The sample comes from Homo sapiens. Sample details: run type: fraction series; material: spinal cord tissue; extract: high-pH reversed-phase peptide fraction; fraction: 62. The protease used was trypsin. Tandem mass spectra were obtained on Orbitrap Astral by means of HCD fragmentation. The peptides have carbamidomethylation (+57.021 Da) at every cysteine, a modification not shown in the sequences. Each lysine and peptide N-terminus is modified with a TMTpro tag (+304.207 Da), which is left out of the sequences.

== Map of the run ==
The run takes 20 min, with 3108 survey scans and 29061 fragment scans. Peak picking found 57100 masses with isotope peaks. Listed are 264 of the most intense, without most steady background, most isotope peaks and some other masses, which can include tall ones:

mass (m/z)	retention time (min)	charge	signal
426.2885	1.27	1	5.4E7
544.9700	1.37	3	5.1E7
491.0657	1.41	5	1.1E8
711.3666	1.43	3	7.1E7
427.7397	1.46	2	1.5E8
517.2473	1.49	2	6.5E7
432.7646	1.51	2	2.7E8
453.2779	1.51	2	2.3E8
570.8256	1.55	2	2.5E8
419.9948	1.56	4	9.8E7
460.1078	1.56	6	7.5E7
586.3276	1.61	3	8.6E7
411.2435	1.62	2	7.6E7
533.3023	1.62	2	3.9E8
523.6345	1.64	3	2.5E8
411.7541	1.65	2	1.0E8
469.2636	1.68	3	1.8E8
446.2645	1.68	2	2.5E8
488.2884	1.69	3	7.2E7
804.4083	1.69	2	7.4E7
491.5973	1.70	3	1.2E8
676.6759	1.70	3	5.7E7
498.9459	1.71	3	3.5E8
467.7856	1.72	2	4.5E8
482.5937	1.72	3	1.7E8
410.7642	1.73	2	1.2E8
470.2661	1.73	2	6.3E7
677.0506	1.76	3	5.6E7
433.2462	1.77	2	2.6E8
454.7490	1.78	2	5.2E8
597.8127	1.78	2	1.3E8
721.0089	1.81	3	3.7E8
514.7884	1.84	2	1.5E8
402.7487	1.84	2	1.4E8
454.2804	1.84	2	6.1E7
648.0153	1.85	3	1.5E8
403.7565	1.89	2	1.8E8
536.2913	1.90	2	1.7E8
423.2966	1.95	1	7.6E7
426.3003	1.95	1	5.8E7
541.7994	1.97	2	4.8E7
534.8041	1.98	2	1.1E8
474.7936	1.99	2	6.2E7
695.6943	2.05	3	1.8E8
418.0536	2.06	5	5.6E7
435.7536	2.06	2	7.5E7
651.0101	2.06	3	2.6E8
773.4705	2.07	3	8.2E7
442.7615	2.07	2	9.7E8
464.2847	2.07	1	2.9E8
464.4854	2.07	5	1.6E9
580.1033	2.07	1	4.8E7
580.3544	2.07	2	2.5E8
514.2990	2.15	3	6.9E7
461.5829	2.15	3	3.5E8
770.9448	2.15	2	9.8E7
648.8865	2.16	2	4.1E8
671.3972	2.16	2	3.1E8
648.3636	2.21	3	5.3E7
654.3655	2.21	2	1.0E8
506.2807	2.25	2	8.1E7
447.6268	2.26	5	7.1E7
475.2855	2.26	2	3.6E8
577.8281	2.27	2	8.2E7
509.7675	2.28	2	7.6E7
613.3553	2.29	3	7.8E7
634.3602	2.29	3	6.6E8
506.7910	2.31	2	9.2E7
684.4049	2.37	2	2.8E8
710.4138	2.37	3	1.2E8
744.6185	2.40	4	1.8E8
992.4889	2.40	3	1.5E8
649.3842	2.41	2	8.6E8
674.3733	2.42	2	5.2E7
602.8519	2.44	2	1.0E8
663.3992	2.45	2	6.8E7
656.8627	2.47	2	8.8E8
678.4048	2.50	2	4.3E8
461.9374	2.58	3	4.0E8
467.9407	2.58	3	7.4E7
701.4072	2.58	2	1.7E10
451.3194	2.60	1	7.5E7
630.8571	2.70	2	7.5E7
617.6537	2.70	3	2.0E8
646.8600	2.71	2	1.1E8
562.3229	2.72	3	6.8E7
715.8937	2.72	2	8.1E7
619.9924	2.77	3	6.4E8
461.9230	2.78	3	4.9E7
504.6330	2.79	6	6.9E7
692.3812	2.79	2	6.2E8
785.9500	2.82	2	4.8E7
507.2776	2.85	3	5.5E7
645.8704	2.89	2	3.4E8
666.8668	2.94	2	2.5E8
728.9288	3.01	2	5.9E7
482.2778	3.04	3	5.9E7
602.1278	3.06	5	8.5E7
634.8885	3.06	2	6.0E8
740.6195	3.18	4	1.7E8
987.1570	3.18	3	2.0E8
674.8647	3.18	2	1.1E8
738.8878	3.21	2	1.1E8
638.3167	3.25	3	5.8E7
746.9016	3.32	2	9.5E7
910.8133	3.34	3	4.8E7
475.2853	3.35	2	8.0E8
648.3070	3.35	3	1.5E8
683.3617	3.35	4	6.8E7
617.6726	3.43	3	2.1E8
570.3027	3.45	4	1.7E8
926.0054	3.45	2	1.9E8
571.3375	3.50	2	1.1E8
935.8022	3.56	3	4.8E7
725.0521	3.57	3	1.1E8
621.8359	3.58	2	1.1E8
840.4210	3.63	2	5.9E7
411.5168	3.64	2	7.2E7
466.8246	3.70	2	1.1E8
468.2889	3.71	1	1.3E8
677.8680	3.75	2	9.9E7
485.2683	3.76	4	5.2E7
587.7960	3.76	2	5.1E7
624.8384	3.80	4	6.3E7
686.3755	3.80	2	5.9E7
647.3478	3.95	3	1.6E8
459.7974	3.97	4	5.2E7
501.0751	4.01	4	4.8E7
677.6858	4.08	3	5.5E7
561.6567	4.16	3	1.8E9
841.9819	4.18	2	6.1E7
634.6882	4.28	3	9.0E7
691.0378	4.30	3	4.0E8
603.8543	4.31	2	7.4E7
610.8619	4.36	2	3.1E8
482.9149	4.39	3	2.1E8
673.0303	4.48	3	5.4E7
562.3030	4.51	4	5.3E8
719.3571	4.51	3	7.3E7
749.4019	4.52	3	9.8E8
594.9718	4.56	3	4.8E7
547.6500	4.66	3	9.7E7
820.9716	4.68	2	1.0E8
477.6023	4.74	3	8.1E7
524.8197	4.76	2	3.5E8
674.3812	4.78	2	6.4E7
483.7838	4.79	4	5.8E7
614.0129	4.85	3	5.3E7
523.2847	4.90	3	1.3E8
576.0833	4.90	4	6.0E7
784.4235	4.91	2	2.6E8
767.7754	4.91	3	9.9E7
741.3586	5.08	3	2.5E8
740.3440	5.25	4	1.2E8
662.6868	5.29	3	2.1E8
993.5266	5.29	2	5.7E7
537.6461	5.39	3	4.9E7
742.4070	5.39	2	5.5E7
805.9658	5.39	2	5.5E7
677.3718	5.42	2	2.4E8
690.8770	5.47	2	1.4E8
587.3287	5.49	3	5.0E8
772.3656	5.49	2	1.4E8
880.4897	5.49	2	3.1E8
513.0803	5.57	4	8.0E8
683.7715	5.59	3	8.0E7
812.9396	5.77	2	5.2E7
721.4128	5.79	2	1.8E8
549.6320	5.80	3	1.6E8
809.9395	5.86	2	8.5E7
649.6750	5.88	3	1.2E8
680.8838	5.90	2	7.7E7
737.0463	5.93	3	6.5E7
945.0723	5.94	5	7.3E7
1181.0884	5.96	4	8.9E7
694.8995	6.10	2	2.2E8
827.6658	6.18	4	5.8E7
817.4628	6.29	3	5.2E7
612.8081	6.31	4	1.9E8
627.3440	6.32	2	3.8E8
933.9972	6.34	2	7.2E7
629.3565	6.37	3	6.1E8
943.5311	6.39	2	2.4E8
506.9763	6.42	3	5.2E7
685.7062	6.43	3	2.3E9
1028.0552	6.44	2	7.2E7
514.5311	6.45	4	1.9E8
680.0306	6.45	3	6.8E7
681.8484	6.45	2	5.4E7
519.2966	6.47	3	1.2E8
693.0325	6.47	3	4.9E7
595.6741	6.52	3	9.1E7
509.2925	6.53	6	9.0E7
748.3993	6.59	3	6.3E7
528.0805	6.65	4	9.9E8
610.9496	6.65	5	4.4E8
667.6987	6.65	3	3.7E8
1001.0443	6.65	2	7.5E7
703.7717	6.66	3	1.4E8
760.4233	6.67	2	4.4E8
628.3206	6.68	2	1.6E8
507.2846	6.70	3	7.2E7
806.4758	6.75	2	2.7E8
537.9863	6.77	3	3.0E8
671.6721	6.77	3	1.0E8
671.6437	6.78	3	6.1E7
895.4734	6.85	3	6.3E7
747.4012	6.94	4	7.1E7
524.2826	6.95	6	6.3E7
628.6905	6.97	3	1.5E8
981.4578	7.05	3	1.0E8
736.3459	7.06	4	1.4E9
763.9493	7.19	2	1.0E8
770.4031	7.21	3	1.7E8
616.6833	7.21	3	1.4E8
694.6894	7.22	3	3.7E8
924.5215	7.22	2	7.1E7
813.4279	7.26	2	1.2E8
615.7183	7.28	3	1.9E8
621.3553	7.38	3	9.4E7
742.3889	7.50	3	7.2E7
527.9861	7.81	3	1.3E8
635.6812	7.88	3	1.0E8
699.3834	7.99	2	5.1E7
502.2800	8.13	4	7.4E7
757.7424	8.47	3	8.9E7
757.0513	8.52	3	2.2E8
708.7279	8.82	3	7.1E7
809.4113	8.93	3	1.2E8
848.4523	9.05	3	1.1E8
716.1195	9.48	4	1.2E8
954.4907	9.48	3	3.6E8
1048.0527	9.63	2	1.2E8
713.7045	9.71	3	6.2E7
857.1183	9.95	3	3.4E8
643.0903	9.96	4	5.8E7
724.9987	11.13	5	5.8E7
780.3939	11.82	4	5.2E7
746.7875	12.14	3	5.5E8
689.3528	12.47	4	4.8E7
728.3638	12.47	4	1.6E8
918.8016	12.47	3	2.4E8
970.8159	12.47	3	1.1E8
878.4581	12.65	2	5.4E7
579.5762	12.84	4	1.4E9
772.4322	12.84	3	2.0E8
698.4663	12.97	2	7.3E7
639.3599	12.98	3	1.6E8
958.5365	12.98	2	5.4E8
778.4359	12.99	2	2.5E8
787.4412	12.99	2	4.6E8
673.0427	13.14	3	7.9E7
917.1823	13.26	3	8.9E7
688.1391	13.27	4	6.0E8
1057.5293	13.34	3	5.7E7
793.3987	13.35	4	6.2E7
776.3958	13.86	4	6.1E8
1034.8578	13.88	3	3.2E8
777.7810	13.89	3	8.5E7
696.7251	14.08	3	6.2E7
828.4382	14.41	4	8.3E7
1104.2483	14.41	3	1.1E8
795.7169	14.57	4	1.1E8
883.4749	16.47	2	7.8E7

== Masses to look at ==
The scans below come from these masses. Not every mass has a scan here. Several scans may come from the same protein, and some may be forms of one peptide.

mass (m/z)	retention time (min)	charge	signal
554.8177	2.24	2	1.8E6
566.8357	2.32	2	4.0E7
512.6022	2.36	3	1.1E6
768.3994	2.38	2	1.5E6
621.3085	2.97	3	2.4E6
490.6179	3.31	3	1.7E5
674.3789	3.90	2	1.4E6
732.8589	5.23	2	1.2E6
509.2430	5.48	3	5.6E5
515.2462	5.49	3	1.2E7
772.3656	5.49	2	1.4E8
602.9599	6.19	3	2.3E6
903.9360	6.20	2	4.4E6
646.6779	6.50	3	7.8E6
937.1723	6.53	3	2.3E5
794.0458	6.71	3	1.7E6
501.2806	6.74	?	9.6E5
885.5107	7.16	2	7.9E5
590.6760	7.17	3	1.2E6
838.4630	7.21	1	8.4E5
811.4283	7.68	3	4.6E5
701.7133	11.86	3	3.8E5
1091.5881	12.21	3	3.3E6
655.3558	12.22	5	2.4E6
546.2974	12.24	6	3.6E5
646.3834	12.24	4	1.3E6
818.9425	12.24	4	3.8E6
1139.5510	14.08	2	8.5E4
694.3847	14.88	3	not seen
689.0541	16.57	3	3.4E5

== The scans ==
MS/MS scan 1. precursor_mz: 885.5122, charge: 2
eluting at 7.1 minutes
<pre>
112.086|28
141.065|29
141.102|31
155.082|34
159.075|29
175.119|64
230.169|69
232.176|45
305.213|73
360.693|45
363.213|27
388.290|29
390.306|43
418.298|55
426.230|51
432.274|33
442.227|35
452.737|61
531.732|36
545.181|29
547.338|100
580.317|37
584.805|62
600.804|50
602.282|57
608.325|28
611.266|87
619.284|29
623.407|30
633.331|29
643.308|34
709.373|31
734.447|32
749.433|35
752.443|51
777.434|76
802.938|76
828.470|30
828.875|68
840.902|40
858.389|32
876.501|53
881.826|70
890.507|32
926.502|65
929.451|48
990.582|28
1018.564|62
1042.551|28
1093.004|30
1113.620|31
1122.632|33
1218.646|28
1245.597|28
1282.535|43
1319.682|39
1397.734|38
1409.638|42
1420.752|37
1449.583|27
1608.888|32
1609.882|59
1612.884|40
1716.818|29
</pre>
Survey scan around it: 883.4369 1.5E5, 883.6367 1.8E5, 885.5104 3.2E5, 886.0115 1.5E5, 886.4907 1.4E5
Peak assignments: 623.407 y3; 752.443 y4; 1122.632 y7; 418.298 b1; 547.338 b2; 777.434 b4; 890.507 b5; 1018.564 b6; 1218.646 b8; 1319.682 b9; 734.447 y4-H2O; 390.306 a1; 749.433 a4; 876.501 prec-H2O++; 442.227 internal LQEA; 305.213 cleaved tag
Best candidate: LETELQEATK
Match probability: 99%
Source protein: N-myc-interactor (NMI, Q13287)

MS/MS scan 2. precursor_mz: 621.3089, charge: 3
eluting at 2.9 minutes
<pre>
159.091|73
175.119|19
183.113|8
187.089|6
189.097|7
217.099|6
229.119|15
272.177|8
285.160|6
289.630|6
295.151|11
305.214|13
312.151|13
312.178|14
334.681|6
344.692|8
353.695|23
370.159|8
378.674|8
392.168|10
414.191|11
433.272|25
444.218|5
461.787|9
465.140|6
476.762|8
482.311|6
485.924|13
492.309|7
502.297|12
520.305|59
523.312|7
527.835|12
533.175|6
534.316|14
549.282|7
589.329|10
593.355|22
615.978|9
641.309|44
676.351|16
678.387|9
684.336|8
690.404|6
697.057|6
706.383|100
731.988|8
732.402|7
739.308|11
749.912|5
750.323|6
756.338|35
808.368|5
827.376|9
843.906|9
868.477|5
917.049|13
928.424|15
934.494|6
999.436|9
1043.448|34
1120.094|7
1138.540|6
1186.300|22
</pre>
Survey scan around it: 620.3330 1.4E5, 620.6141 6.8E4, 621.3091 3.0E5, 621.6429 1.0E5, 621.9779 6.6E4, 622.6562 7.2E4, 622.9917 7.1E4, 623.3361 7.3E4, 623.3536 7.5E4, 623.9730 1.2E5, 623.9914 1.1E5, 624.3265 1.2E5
Peak assignments: 175.119 y1; 312.178 y2; 641.309 y6; 756.338 y7; 378.674 y7++; 827.376 y8; 414.191 y8++; 928.424 y9; 1043.448 y10; 433.272 b2; 520.305 b3; 706.383 b4; 934.494 b6; 295.151 y2-NH3; 312.151 y6-H2O++; 739.308 y7-NH3; 370.159 y7-NH3++; 502.297 b3-H2O; 492.309 a3; 678.387 a4; 229.119 internal ID; 159.091 immonium W; 305.214 cleaved tag
Best candidate: GASWIDTADGSANHR
Match probability: 99%
Source protein: Inactive C-alpha-formylglycine-generating enzyme 2 (SUMF2, Q8NBJ7)

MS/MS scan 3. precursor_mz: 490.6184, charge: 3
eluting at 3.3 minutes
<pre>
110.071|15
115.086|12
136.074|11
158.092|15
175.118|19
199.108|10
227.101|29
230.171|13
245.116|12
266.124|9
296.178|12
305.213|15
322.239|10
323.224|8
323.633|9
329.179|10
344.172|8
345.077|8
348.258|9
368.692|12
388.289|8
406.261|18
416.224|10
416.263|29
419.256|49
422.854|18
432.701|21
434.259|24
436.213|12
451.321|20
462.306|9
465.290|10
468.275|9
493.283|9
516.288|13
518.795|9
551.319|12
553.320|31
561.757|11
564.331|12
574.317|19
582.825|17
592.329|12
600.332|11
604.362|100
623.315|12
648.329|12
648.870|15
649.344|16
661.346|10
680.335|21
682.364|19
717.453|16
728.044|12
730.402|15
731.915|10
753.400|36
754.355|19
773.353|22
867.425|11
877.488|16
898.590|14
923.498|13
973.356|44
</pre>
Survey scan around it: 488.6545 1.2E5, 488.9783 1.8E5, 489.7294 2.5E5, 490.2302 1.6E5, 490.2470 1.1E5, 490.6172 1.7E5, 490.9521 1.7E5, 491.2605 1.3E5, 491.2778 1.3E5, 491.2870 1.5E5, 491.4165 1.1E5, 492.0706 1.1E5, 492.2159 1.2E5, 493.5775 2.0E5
Peak assignments: 175.118 y1; 416.263 y3; 553.320 y4; 682.364 y5; 753.400 y6; 923.498 y8; 518.795 y9++; 434.259 b1; 604.362 b3; 717.453 b4; 158.092 y1-NH3; 368.692 y6-NH3++; 582.825 b8-H2O++; 406.261 a1; 110.071 immonium H; 305.213 cleaved tag
Best candidate: ELGLAEHQLR
Match probability: 99%
Source protein: Integrator complex subunit 11 (INTS11, Q5TA45)

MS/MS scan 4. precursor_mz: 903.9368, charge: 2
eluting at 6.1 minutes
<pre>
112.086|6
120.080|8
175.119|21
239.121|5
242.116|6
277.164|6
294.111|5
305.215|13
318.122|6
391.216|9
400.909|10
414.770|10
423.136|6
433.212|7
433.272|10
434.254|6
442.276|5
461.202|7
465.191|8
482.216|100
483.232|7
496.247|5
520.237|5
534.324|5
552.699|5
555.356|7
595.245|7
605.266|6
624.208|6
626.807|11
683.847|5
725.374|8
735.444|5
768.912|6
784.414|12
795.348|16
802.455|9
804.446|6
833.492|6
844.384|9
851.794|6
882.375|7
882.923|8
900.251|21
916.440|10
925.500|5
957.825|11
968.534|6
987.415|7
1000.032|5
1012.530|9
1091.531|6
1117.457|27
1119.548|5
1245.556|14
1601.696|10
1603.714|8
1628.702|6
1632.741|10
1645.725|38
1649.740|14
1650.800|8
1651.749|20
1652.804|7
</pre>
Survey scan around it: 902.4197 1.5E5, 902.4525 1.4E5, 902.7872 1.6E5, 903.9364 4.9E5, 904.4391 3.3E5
Peak assignments: 175.119 y1; 482.216 y3; 795.348 y6; 882.375 y7; 1245.556 y10; 433.272 b1; 725.374 b3; 925.500 b5; 1012.530 b6; 1632.741 b11; 318.122 y2-NH3; 465.191 y3-NH3; 534.324 a2; 461.202 internal PTDF; 112.086 immonium R-NH3; 120.080 immonium F; 305.215 cleaved tag
Best candidate: QEYSISPTDFCR
Match probability: 99%
Source protein: Mitochondrial Rho GTPase 1 (RHOT1, Q8IXI2)

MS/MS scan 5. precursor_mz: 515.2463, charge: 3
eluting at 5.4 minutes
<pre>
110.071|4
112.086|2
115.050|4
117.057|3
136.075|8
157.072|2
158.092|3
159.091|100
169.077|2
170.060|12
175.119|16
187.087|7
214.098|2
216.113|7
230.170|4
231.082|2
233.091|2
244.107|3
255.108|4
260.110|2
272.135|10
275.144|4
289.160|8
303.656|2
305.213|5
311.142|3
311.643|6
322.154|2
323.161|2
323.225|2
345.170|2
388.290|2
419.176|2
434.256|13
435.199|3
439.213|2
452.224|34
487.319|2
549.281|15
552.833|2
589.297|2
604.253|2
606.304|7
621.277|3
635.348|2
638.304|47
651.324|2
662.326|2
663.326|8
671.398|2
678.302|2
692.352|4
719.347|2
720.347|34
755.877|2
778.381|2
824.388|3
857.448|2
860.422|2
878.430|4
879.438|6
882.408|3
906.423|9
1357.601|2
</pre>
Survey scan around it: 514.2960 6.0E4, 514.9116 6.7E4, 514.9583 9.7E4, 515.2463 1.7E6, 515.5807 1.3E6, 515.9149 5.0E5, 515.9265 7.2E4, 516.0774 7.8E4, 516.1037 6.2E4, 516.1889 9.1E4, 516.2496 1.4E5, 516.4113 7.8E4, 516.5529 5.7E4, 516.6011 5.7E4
Peak assignments: 175.119 y1; 289.160 y2; 452.224 y3; 638.304 y4; 824.388 y5; 434.256 b1; 549.281 b2; 606.304 b3; 663.326 b4; 720.347 b5; 906.423 b6; 158.092 y1-NH3; 272.135 y2-NH3; 435.199 y3-NH3; 621.277 y4-NH3; 311.142 y4-NH3++; 692.352 a5; 878.430 a6; 115.050 internal GG; 216.113 internal GW-CO; 244.107 internal GW; 112.086 immonium R-NH3; 136.075 immonium Y; 159.091 immonium W; 305.213 cleaved tag
Best candidate: EDGGGWWYNR
Match probability: 99%
Source protein: Fibrinogen beta chain (FGB, P02675)

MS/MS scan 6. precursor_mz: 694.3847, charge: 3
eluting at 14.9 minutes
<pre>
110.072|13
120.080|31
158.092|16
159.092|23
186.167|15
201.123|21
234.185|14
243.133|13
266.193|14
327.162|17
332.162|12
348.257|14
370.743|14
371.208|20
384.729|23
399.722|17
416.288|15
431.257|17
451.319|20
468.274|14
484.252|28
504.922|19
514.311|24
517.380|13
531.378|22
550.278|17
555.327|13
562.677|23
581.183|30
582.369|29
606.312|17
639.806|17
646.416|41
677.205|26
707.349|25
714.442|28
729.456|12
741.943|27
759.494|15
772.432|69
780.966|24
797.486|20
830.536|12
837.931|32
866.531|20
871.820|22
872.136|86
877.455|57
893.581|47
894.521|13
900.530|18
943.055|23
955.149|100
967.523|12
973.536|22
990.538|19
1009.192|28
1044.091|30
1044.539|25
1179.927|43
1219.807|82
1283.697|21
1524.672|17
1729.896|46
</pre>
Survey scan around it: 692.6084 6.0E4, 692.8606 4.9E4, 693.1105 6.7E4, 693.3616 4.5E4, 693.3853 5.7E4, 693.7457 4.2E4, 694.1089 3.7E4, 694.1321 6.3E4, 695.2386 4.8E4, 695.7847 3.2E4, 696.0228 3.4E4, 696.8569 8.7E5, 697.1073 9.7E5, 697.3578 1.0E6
Peak assignments: 707.349 y6; 877.455 y8; 990.538 y9; 531.378 b2; 759.494 b4; 830.536 b5; 158.092 y1-NH3
Best candidate: ILDIANM(ox)LGLSNTVMR
Match probability: 90%
Source protein: Golgi SNAP receptor complex member 2 (GOSR2, O14653)

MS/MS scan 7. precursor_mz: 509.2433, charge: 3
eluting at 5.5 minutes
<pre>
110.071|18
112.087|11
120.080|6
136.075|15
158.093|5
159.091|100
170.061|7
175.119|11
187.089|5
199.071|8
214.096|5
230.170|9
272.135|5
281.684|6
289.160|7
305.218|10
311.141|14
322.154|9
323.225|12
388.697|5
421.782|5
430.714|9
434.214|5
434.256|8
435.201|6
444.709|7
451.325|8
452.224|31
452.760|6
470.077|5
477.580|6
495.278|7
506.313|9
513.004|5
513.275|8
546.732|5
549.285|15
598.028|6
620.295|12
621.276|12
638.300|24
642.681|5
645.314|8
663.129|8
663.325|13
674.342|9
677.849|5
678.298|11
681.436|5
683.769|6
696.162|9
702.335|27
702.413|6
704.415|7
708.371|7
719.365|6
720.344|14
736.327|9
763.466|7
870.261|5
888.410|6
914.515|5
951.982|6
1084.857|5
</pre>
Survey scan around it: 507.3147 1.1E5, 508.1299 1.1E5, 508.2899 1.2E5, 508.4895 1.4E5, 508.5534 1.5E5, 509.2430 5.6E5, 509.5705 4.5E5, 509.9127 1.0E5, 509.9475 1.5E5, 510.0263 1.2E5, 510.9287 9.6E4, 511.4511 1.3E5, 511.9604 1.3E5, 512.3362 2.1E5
Peak assignments: none
Best candidate: not identified

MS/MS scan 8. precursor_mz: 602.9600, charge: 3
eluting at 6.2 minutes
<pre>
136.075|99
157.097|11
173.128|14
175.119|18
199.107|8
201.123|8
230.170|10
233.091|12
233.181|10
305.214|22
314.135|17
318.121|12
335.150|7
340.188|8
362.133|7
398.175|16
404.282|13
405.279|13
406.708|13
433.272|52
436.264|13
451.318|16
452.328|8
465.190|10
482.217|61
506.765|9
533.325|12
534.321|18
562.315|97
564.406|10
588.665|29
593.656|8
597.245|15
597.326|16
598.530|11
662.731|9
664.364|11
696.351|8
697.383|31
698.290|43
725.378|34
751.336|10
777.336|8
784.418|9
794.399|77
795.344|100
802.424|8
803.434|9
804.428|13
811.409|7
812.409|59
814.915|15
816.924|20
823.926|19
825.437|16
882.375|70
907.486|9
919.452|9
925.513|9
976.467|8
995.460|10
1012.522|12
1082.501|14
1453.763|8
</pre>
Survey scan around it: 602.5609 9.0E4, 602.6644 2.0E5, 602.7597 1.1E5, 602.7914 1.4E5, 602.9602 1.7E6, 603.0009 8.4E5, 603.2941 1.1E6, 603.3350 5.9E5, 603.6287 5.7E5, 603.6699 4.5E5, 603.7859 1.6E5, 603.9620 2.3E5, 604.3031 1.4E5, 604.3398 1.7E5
Same neutral mass as scan 4, at another charge and at about the same time. Shared peaks include that scan's b1, b3, b6, y1, y3, y6 and y7.
Peak assignments: 175.119 y1; 335.150 y2; 482.217 y3; 597.245 y4; 698.290 y5; 795.344 y6; 398.175 y6++; 882.375 y7; 995.460 y8; 1082.501 y9; 433.272 b1; 562.315 b2; 725.378 b3; 812.409 b4; 1012.522 b6; 318.121 y2-NH3; 465.190 y3-NH3; 777.336 y6-H2O; 794.399 b4-H2O; 907.486 b5-H2O; 405.279 a1; 534.321 a2; 697.383 a3; 784.418 a4; 173.128 internal SI-CO; 199.107 internal PT; 201.123 internal SI; 314.135 internal PTD; 136.075 immonium Y; 305.214 cleaved tag
Best candidate: QEYSISPTDFCR
Match probability: 99%
Source protein: Mitochondrial Rho GTPase 1 (RHOT1, Q8IXI2)

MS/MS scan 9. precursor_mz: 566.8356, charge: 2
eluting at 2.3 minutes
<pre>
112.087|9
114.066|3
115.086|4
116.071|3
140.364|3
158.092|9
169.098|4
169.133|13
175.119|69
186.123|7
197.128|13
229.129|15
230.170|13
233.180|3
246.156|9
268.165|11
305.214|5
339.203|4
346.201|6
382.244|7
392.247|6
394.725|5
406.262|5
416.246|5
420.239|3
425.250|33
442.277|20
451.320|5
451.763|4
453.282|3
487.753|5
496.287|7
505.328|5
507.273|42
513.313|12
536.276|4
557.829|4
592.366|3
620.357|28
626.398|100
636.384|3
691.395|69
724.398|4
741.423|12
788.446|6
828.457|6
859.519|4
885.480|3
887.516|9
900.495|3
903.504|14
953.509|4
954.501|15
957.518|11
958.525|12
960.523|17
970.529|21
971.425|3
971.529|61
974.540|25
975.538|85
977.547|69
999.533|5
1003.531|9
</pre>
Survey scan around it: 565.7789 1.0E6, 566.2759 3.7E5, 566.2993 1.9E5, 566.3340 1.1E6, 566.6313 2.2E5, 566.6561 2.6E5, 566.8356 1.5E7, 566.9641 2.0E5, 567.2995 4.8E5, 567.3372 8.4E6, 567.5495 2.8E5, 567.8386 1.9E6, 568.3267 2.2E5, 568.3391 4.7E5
Peak assignments: 175.119 y1; 246.156 y2; 442.277 y4; 513.313 y5; 626.398 y6; 741.423 y7; 392.247 b1; 507.273 b2; 620.357 b3; 691.395 b4; 788.446 b5; 887.516 b6; 158.092 y1-NH3; 229.129 y2-NH3; 425.250 y4-NH3; 496.287 y5-NH3; 724.398 y7-NH3; 592.366 a3; 859.519 a6; 557.829 prec-H2O++; 169.098 internal AP; 169.133 internal PV-CO; 197.128 internal PV; 268.165 internal APV; 339.203 internal APVA; 112.087 immonium R-NH3; 305.214 cleaved tag
Best candidate: SDIAPVAR
Match probability: 99%
Source protein: Alpha-2-macroglobulin (A2M, P01023)

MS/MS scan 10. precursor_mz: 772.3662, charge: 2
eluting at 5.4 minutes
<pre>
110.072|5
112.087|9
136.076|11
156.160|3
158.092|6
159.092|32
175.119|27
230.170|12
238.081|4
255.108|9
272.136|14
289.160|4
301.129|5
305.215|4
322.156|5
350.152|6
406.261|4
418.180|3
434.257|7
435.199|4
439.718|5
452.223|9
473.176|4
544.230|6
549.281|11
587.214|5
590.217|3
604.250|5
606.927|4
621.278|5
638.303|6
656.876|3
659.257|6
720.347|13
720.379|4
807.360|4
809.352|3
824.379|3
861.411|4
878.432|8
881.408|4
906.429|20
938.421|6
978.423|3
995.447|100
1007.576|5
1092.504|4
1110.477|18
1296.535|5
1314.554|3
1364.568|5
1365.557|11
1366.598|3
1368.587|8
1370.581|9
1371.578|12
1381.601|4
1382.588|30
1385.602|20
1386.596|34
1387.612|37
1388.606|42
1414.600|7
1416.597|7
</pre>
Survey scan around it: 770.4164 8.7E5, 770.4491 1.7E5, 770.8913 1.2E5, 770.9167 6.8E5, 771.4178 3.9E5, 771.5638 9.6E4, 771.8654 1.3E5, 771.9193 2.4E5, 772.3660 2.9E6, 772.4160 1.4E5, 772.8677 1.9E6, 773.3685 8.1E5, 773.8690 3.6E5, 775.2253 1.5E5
Same neutral mass as scan 5, in a different charge state and at about the same time. Shared peaks include that scan's b2, b5, b6, y1, y2, y3, y4 and y5.
Peak assignments: 175.119 y1; 289.160 y2; 452.223 y3; 638.303 y4; 824.379 y5; 881.408 y6; 938.421 y7; 995.447 y8; 1110.477 y9; 434.257 b1; 549.281 b2; 720.347 b5; 906.429 b6; 1092.504 b7; 158.092 y1-NH3; 272.136 y2-NH3; 435.199 y3-NH3; 621.278 y4-NH3; 807.360 y5-NH3; 978.423 y8-NH3; 406.261 a1; 878.432 a6; 301.129 internal GGW; 322.156 internal WY-CO; 350.152 internal WY; 112.087 immonium R-NH3; 136.076 immonium Y; 159.092 immonium W; 305.215 cleaved tag
Best candidate: EDGGGWWYNR
Match probability: 99%
Source protein: Fibrinogen beta chain (FGB, P02675)

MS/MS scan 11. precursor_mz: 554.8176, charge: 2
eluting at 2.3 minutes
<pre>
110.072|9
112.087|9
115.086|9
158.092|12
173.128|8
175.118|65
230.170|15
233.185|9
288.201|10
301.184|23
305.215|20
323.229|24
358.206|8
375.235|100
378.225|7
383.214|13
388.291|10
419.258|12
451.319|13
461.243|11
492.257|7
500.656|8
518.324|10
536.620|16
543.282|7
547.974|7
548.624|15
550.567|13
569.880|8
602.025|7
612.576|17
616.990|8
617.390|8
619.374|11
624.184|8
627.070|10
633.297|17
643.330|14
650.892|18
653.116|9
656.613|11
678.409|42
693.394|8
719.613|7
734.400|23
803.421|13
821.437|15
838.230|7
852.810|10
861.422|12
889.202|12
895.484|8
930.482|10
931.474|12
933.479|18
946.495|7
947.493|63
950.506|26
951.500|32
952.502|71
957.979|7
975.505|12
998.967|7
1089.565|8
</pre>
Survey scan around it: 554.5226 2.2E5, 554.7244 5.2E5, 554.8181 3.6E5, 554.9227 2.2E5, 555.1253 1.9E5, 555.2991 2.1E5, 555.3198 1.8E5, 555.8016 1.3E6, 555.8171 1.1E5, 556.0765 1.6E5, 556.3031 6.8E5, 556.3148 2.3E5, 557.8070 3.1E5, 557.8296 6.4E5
Peak assignments: 175.118 y1; 288.201 y2; 375.235 y3; 419.258 b1; 518.324 b2; 619.374 b3; 734.400 b4; 821.437 b5; 158.092 y1-NH3; 358.206 y3-NH3; 803.421 b5-H2O; 112.087 immonium R-NH3; 305.215 cleaved tag
Best candidate: NVTDSLR
Match probability: 98%
Source protein: Oxysterol-binding protein-related protein 11 (OSBPL11, Q9BXB4)

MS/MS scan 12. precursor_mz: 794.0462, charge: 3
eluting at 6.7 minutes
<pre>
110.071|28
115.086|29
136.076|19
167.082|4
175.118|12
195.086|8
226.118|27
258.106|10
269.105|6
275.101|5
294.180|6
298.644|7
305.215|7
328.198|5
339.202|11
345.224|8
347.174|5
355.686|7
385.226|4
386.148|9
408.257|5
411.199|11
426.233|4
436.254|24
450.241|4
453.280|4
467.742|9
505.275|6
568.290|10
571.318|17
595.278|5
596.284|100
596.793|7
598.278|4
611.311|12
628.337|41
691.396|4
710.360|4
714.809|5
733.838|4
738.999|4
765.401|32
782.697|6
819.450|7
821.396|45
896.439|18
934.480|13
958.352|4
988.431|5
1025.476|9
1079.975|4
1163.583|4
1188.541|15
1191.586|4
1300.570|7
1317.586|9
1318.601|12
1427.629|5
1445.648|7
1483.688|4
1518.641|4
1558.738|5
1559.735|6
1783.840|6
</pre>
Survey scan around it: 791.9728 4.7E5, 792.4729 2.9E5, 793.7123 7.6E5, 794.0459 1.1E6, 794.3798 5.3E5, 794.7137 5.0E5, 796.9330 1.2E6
Peak assignments: 175.118 y1; 345.224 y3; 571.318 y5; 628.337 y6; 765.401 y7; 896.439 y8; 1025.476 y9; 1188.541 y10; 1317.586 y11; 1445.648 y12; 1558.738 y13; 1783.840 y15; 436.254 b1; 596.284 b2; 821.396 b4; 934.480 b5; 1191.586 b7; 1483.688 b9; 328.198 y3-NH3; 611.311 y6-NH3; 1300.570 y11-NH3; 1427.629 y12-H2O; 714.809 y12-NH3++; 408.257 a1; 568.290 a2; 1163.583 a7; 195.086 internal HG; 226.118 internal PQ; 258.106 internal QQ(deam); 269.105 internal MH; 339.202 internal PQL; 386.148 internal CPQ; 110.071 immonium H; 136.076 immonium Y; 305.215 cleaved tag; 1559.735 y13 13C
Best candidate: MCPQLQQ(deam)YEMHGPEGLR isolated at M+1
Match probability: 90%
Source protein: Alpha-2-macroglobulin (A2M, P01023)

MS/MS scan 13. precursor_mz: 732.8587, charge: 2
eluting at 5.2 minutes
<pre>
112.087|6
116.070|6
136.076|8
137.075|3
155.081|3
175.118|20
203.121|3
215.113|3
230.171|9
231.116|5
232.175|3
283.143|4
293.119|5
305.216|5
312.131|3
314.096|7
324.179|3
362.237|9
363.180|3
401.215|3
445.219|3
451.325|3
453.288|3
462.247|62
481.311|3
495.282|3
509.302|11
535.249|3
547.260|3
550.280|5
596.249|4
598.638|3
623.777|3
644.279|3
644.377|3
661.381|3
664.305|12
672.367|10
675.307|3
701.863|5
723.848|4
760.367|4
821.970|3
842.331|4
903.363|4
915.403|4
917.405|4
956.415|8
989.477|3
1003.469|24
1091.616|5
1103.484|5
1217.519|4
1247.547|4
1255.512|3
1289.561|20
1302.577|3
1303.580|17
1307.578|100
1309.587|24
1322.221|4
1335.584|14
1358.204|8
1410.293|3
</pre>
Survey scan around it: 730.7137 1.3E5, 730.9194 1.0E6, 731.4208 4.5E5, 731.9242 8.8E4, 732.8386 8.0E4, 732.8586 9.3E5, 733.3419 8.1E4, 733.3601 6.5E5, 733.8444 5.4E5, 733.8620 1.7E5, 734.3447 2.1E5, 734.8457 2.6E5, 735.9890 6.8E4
Peak assignments: 175.118 y1; 363.180 y3; 462.247 y4; 664.305 y6; 956.415 y8; 1103.484 y9; 362.237 b1; 509.302 b2; 672.367 b3; 1003.469 b6; 215.113 y2-NH3; 445.219 y4-NH3; 481.311 a2; 644.377 a3; 723.848 prec-H2O++; 112.087 immonium R-NH3; 136.076 immonium Y; 305.216 cleaved tag
Best candidate: GFYESDVMGR
Match probability: 99%
Source protein: Alpha-2-macroglobulin (A2M, P01023)

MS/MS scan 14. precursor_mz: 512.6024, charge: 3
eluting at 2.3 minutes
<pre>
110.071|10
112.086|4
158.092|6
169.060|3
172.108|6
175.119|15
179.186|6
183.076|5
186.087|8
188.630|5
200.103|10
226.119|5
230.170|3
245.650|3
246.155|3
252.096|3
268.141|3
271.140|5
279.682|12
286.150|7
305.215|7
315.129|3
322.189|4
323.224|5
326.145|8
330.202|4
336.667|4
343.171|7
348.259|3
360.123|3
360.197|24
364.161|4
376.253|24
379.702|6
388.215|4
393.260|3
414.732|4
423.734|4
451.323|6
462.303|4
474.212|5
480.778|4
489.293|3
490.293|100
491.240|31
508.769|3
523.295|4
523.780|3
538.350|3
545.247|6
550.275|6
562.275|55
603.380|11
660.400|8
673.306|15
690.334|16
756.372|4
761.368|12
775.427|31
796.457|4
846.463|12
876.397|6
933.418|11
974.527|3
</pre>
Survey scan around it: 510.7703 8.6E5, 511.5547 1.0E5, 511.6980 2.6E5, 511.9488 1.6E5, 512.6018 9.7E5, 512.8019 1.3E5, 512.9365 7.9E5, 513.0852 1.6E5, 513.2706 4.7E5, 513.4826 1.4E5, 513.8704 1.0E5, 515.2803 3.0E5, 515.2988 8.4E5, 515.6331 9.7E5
Peak assignments: 175.119 y1; 360.197 y3; 491.240 y4; 562.275 y5; 690.334 y6; 761.368 y7; 876.397 y8; 933.418 y9; 376.253 b1; 490.293 b2; 603.380 b3; 660.400 b4; 775.427 b5; 846.463 b6; 974.527 b7; 158.092 y1-NH3; 286.150 y2-NH3; 343.171 y3-NH3; 474.212 y4-NH3; 545.247 y5-NH3; 673.306 y6-NH3; 348.259 a1; 462.303 a2; 172.108 internal AQ-CO; 186.087 internal GQ; 200.103 internal AQ; 271.140 internal AQA; 315.129 internal DAQ; 112.086 immonium R-NH3; 305.215 cleaved tag
Best candidate: ANIGDAQAMGQR
Match probability: 99%
Source protein: Alanine aminotransferase 1 (GPT, P24298)

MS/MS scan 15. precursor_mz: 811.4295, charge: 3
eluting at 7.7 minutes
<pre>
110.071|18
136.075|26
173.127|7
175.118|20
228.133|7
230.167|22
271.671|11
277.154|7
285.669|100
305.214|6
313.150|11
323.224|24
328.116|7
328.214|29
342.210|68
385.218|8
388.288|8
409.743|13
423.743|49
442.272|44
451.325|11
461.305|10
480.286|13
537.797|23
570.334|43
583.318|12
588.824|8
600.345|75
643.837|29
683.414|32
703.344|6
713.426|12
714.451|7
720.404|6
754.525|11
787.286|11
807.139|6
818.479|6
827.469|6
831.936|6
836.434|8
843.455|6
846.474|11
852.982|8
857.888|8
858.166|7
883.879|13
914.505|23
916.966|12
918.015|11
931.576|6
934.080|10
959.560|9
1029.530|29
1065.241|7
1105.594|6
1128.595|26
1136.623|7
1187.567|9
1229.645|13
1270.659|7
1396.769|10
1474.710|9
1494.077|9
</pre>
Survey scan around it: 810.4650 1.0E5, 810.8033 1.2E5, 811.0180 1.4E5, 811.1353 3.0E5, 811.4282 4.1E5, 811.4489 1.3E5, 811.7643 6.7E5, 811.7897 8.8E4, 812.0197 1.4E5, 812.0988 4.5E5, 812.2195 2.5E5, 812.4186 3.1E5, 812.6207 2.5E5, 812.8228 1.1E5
Peak assignments: 175.118 y1; 600.345 y5; 713.426 y6; 827.469 y7; 914.505 y8; 1029.530 y9; 1128.595 y10; 1229.645 y11; 442.272 b1; 570.334 b2; 285.669 b2++; 683.414 b3; 342.210 b3++; 846.474 b4; 423.743 b4++; 959.560 b5; 480.286 b5++; 537.797 b6++; 916.966 b13++; 385.218 y3-NH3; 583.318 y5-NH3; 277.154 b2-NH3++; 643.837 b8-H2O++; 818.479 a4; 228.133 internal NI; 313.150 internal PTN; 110.071 immonium H; 136.075 immonium Y; 305.214 cleaved tag
Best candidate: HQLYIDETVN(deam)SNIPTNLR
Match probability: 99%
Source protein: Fibrinogen beta chain (FGB, P02675)

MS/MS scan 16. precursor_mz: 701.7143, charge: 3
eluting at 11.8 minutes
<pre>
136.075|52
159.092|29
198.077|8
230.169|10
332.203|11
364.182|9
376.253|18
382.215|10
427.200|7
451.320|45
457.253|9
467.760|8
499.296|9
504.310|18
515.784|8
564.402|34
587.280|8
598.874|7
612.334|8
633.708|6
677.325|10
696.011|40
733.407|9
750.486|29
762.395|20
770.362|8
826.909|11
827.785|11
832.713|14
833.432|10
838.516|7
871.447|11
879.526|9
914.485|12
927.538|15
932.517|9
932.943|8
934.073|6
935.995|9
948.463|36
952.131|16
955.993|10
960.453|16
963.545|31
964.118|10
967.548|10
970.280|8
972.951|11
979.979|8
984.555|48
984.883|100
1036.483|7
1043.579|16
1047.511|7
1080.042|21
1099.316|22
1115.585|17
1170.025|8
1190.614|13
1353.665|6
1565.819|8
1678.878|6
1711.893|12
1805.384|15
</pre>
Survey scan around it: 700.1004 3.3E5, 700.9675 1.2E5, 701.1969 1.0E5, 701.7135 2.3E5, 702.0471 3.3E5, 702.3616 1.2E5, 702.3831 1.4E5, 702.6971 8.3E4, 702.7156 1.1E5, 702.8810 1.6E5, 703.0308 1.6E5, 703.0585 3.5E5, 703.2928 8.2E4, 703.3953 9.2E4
Peak assignments: 451.320 y1; 564.402 y2; 750.486 y3; 879.526 y4; 376.253 b1; 504.310 b2; 762.395 b4; 833.432 b5; 948.463 b6; 1353.665 b9; 136.075 immonium Y; 159.092 immonium W
Best candidate: AQEEADYIEWLK
Match probability: 99%
Source protein: Protein KRI1 homolog (KRI1, Q8N9T8)

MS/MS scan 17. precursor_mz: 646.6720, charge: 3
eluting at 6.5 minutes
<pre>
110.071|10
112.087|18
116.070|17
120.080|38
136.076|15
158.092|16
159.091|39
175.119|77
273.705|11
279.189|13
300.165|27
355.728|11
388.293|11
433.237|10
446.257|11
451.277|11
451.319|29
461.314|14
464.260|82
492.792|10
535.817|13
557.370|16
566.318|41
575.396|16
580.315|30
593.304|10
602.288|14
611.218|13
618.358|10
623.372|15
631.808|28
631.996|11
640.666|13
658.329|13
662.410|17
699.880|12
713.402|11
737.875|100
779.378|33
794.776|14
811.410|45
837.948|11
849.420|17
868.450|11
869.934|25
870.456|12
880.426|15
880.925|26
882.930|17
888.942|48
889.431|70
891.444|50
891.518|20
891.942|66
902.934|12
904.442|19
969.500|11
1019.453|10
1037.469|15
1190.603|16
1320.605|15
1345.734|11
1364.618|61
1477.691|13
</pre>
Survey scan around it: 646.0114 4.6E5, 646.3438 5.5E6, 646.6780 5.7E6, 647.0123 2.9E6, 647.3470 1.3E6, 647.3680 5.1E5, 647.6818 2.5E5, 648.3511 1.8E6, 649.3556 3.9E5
Peak assignments: 175.119 y1; 464.260 y4; 593.304 y5; 779.378 y6; 1037.469 y8; 1364.618 y11; 1477.691 y12; 461.314 b1; 451.277 b5++; 580.315 b7++; 737.875 b9++; 811.410 b10++; 158.092 y1-NH3; 300.165 y3-NH3; 1019.453 y8-H2O; 557.370 b2-NH3; 279.189 b2-NH3++; 640.666 prec-H2O+++; 969.500 prec++; 112.087 immonium R-NH3; 120.080 immonium F; 159.091 immonium W
Best candidate: RLPTEEEWEFAAR
Match probability: 99%
Source protein: Inactive C-alpha-formylglycine-generating enzyme 2 (SUMF2, Q8NBJ7)

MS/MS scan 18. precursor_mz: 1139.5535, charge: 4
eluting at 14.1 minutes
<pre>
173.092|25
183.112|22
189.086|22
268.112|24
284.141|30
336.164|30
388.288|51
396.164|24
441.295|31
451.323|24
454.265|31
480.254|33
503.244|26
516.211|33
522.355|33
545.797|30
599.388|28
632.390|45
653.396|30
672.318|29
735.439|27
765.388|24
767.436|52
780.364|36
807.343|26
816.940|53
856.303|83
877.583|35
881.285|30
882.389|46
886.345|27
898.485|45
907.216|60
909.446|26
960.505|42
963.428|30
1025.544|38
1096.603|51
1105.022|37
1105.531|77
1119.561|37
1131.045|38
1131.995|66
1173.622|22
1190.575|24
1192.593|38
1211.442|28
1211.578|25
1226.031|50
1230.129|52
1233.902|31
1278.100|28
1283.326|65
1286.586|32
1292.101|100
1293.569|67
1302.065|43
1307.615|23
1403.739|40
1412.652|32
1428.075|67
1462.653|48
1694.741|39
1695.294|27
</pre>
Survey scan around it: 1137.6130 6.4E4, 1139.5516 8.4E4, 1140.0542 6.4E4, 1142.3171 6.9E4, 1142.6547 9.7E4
Peak assignments: 451.323 y1; 522.355 y2; 653.396 y3; 767.436 y4; 898.485 y5; 909.446 y20+++; 1403.739 b10; 1105.022 b17++; 1292.101 b20++; 1286.586 y19-NH3++; 1173.622 b8-H2O; 1105.531 b17++ 13C
Best candidate: ELDDISLTPDPEPTHEDPNYLMANERMNLMNMAK isolated at M+2
Match probability: 65%
Could also be: ELDDISLTPDPEPTHEDPNYLMAN(deam)ERMNLMNMAK isolated at M+1 10%; ELDDISLTPDPEPTHEDPNYLMANERMN(deam)LMNMAK isolated at M+1 10%
A deamidated peptide is hard to tell from a heavier isotope of the unmodified one.
Source protein: Protein RUFY3 (RUFY3, Q7L099)

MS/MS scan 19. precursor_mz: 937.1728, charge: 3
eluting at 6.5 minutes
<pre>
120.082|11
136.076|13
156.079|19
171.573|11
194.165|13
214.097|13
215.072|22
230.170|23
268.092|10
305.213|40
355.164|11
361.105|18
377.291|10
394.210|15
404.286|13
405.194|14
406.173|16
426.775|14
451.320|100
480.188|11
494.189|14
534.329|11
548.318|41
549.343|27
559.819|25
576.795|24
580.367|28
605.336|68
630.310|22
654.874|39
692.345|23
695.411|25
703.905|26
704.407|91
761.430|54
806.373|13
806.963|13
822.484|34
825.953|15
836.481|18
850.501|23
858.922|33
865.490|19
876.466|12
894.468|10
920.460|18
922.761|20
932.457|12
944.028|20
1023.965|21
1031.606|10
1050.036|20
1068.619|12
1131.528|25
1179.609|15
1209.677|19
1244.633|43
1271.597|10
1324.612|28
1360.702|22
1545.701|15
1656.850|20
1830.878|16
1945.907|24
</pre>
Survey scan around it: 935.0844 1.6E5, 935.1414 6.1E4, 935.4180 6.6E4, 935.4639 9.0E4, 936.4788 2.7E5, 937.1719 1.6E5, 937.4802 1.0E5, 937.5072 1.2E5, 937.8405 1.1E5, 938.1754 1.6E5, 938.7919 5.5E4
Peak assignments: 451.320 y1; 580.367 y2; 822.484 y4; 426.775 b2++; 548.318 b4++; 1209.677 b5; 605.336 b5++; 654.874 b6++; 704.407 b7++; 761.430 b8++; 825.953 b9++; 695.411 b7-H2O++; 1050.036 b13-H2O++; 494.189 internal NEYS; 136.076 immonium Y; 305.213 cleaved tag
Best candidate: KDNENVVNEYSSELEK
Match probability: 99%
Source protein: Fibrinogen beta chain (FGB, P02675)

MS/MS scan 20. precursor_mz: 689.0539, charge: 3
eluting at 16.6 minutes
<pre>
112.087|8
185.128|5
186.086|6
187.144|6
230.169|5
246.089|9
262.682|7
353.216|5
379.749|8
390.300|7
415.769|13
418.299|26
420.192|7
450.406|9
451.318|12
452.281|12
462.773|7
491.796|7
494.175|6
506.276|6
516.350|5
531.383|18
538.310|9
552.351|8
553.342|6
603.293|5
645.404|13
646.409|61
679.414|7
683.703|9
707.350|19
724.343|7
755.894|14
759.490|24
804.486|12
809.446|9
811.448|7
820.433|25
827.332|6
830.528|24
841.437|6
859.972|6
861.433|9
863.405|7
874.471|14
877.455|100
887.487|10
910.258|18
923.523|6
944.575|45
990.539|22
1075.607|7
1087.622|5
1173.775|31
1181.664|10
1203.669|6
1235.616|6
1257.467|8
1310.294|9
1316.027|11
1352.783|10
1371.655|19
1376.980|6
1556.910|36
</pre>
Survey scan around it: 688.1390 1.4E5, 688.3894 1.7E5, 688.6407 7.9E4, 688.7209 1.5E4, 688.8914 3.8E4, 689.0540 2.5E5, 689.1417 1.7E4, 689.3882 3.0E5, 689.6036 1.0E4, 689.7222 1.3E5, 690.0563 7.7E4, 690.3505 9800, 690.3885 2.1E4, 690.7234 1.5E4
Relative to scan 6, this peptide measures about 15.99 Da lighter. The peaks in common include that scan's b2, b4, b5, y6, y8 and y9.
Peak assignments: 506.276 y4; 707.350 y6; 820.433 y7; 877.455 y8; 990.539 y9; 1235.616 y11; 418.299 b1; 531.383 b2; 646.409 b3; 759.490 b4; 830.528 b5; 944.575 b6; 1075.607 b7; 603.293 y5-NH3; 390.300 a1; 185.128 internal IA; 186.086 internal AN; 246.089 internal NM; 112.087 immonium R-NH3
Best candidate: ILDIANMLGLSNTVMR
Match probability: 99%
Source protein: Golgi SNAP receptor complex member 2 (GOSR2, O14653)

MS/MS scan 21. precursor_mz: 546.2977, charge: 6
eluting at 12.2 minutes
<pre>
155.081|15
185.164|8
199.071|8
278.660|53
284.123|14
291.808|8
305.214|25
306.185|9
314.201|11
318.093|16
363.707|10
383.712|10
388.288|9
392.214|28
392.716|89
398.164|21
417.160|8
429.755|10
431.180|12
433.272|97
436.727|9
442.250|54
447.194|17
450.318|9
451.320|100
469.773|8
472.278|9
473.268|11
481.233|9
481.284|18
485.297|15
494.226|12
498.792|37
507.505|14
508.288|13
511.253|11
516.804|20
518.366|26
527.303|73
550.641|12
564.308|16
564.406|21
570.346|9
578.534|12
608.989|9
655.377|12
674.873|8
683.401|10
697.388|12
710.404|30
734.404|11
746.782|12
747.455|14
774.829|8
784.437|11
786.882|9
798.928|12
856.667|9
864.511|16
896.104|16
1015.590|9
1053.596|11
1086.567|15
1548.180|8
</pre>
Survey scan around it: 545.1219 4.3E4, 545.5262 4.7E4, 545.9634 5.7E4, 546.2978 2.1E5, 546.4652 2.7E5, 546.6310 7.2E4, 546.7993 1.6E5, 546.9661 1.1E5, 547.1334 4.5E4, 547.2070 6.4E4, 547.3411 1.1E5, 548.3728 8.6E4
Peak assignments: 451.320 y1; 564.406 y2; 864.511 y5; 481.284 y6++; 516.804 y7++; 278.660 b2++; 655.377 b3; 392.716 b4++; 442.250 b5++; 498.792 b6++; 1053.596 b7; 527.303 b7++; 798.928 b12++; 472.278 y6-H2O++; 508.288 y7-NH3++; 383.712 b4-H2O++; 155.081 internal PG; 284.123 internal PGE; 318.093 internal SDD; 398.164 internal PGEN; 417.160 internal SDDV; 511.253 internal PGENL; 305.214 cleaved tag
Best candidate: HNVEVLGILSDDVETDTVAPGENLK
Match probability: 99%
Source protein: Eukaryotic peptide chain release factor GTP-binding subunit ERF3A (GSPT1, P15170)

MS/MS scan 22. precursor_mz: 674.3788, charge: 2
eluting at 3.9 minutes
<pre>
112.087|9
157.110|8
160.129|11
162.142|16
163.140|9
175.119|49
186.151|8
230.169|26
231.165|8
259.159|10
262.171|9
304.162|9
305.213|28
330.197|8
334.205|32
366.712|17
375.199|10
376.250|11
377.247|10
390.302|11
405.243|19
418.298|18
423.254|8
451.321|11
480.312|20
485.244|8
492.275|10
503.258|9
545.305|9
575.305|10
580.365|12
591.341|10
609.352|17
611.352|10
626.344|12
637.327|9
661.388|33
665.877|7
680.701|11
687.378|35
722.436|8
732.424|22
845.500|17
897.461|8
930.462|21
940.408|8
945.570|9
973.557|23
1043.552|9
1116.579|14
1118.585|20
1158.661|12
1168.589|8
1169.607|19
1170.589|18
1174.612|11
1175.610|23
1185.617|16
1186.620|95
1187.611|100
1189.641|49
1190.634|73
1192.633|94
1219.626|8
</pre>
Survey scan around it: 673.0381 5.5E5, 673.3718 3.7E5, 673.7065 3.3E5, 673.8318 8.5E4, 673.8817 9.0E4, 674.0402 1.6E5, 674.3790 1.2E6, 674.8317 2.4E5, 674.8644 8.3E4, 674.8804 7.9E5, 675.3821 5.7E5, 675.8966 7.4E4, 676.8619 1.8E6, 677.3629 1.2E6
Peak assignments: 175.119 y1; 304.162 y2; 375.199 y3; 503.258 y4; 687.378 y6; 930.462 y8; 418.298 b1; 661.388 b3; 732.424 b4; 845.500 b5; 973.557 b6; 157.110 y1-H2O; 485.244 y4-H2O; 390.302 a1; 945.570 a6; 112.087 immonium R-NH3; 305.213 cleaved tag
Best candidate: LNEALQAER
Match probability: 99%
Source protein: Myomegalin (PDE4DIP, Q5VU43)

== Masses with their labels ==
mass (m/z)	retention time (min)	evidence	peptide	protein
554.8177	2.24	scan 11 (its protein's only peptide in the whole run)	NVTDSLR	OSBPL11 (rests on one peptide)
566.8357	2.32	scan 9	SDIAPVAR	A2M
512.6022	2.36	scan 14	ANIGDAQAMGQR	GPT
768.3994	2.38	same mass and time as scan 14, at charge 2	ANIGDAQAMGQR	GPT
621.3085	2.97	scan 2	GASWIDTADGSANHR	SUMF2
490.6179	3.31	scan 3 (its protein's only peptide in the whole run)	ELGLAEHQLR	INTS11 (rests on one peptide)
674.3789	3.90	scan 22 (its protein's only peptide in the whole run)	LNEALQAER	PDE4DIP (rests on one peptide)
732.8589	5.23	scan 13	GFYESDVMGR	A2M
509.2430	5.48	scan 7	unknown	-
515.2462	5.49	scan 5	EDGGGWWYNR	FGB
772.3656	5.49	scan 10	EDGGGWWYNR	FGB
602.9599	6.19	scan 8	QEYSISPTDFCR	RHOT1
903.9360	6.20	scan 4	QEYSISPTDFCR	RHOT1
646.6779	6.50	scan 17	RLPTEEEWEFAAR	SUMF2
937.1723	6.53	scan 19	KDNENVVNEYSSELEK	FGB
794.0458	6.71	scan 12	MCPQLQQ(deam)YEMHGPEGLR isolated at M+1	A2M
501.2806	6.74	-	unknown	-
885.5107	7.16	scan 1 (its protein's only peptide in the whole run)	LETELQEATK	NMI (rests on one peptide)
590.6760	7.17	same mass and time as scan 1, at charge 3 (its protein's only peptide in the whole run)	LETELQEATK	NMI (rests on one peptide)
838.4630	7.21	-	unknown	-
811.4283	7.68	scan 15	HQLYIDETVN(deam)SNIPTNLR	FGB
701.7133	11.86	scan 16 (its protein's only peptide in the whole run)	AQEEADYIEWLK	KRI1 (rests on one peptide)
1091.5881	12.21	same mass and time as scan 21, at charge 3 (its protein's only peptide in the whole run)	HNVEVLGILSDDVETDTVAPGENLK	GSPT1 (rests on one peptide)
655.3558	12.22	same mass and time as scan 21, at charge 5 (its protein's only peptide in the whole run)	HNVEVLGILSDDVETDTVAPGENLK	GSPT1 (rests on one peptide)
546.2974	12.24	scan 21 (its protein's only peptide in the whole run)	HNVEVLGILSDDVETDTVAPGENLK	GSPT1 (rests on one peptide)
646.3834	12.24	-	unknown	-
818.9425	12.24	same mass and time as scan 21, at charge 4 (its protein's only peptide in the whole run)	HNVEVLGILSDDVETDTVAPGENLK	GSPT1 (rests on one peptide)
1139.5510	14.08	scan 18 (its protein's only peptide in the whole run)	ELDDISLTPDPEPTHEDPNYLMANERMNLMNMAK isolated at M+2 (uncertain)	RUFY3 (rests on one peptide)
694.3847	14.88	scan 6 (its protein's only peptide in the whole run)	ILDIANM(ox)LGLSNTVMR	GOSR2 (rests on one peptide)
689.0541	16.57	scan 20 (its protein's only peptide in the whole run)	ILDIANMLGLSNTVMR	GOSR2 (rests on one peptide)

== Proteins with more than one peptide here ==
- Scans 2 and 17: 2 peptides of Inactive C-alpha-formylglycine-generating enzyme 2 (SUMF2, Q8NBJ7). These scans cover residues 162-174 and 254-268 of its 301 residues.
- Scans 5, 10, 15 and 19: 3 peptides of Fibrinogen beta chain (FGB, P02675). These scans cover residues 163-196 and 427-436 of its 491 residues.
- Scans 9, 12 and 13: 3 peptides of Alpha-2-macroglobulin (A2M, P01023). These scans cover residues 532-539, 688-704 and 706-715 of its 1474 residues.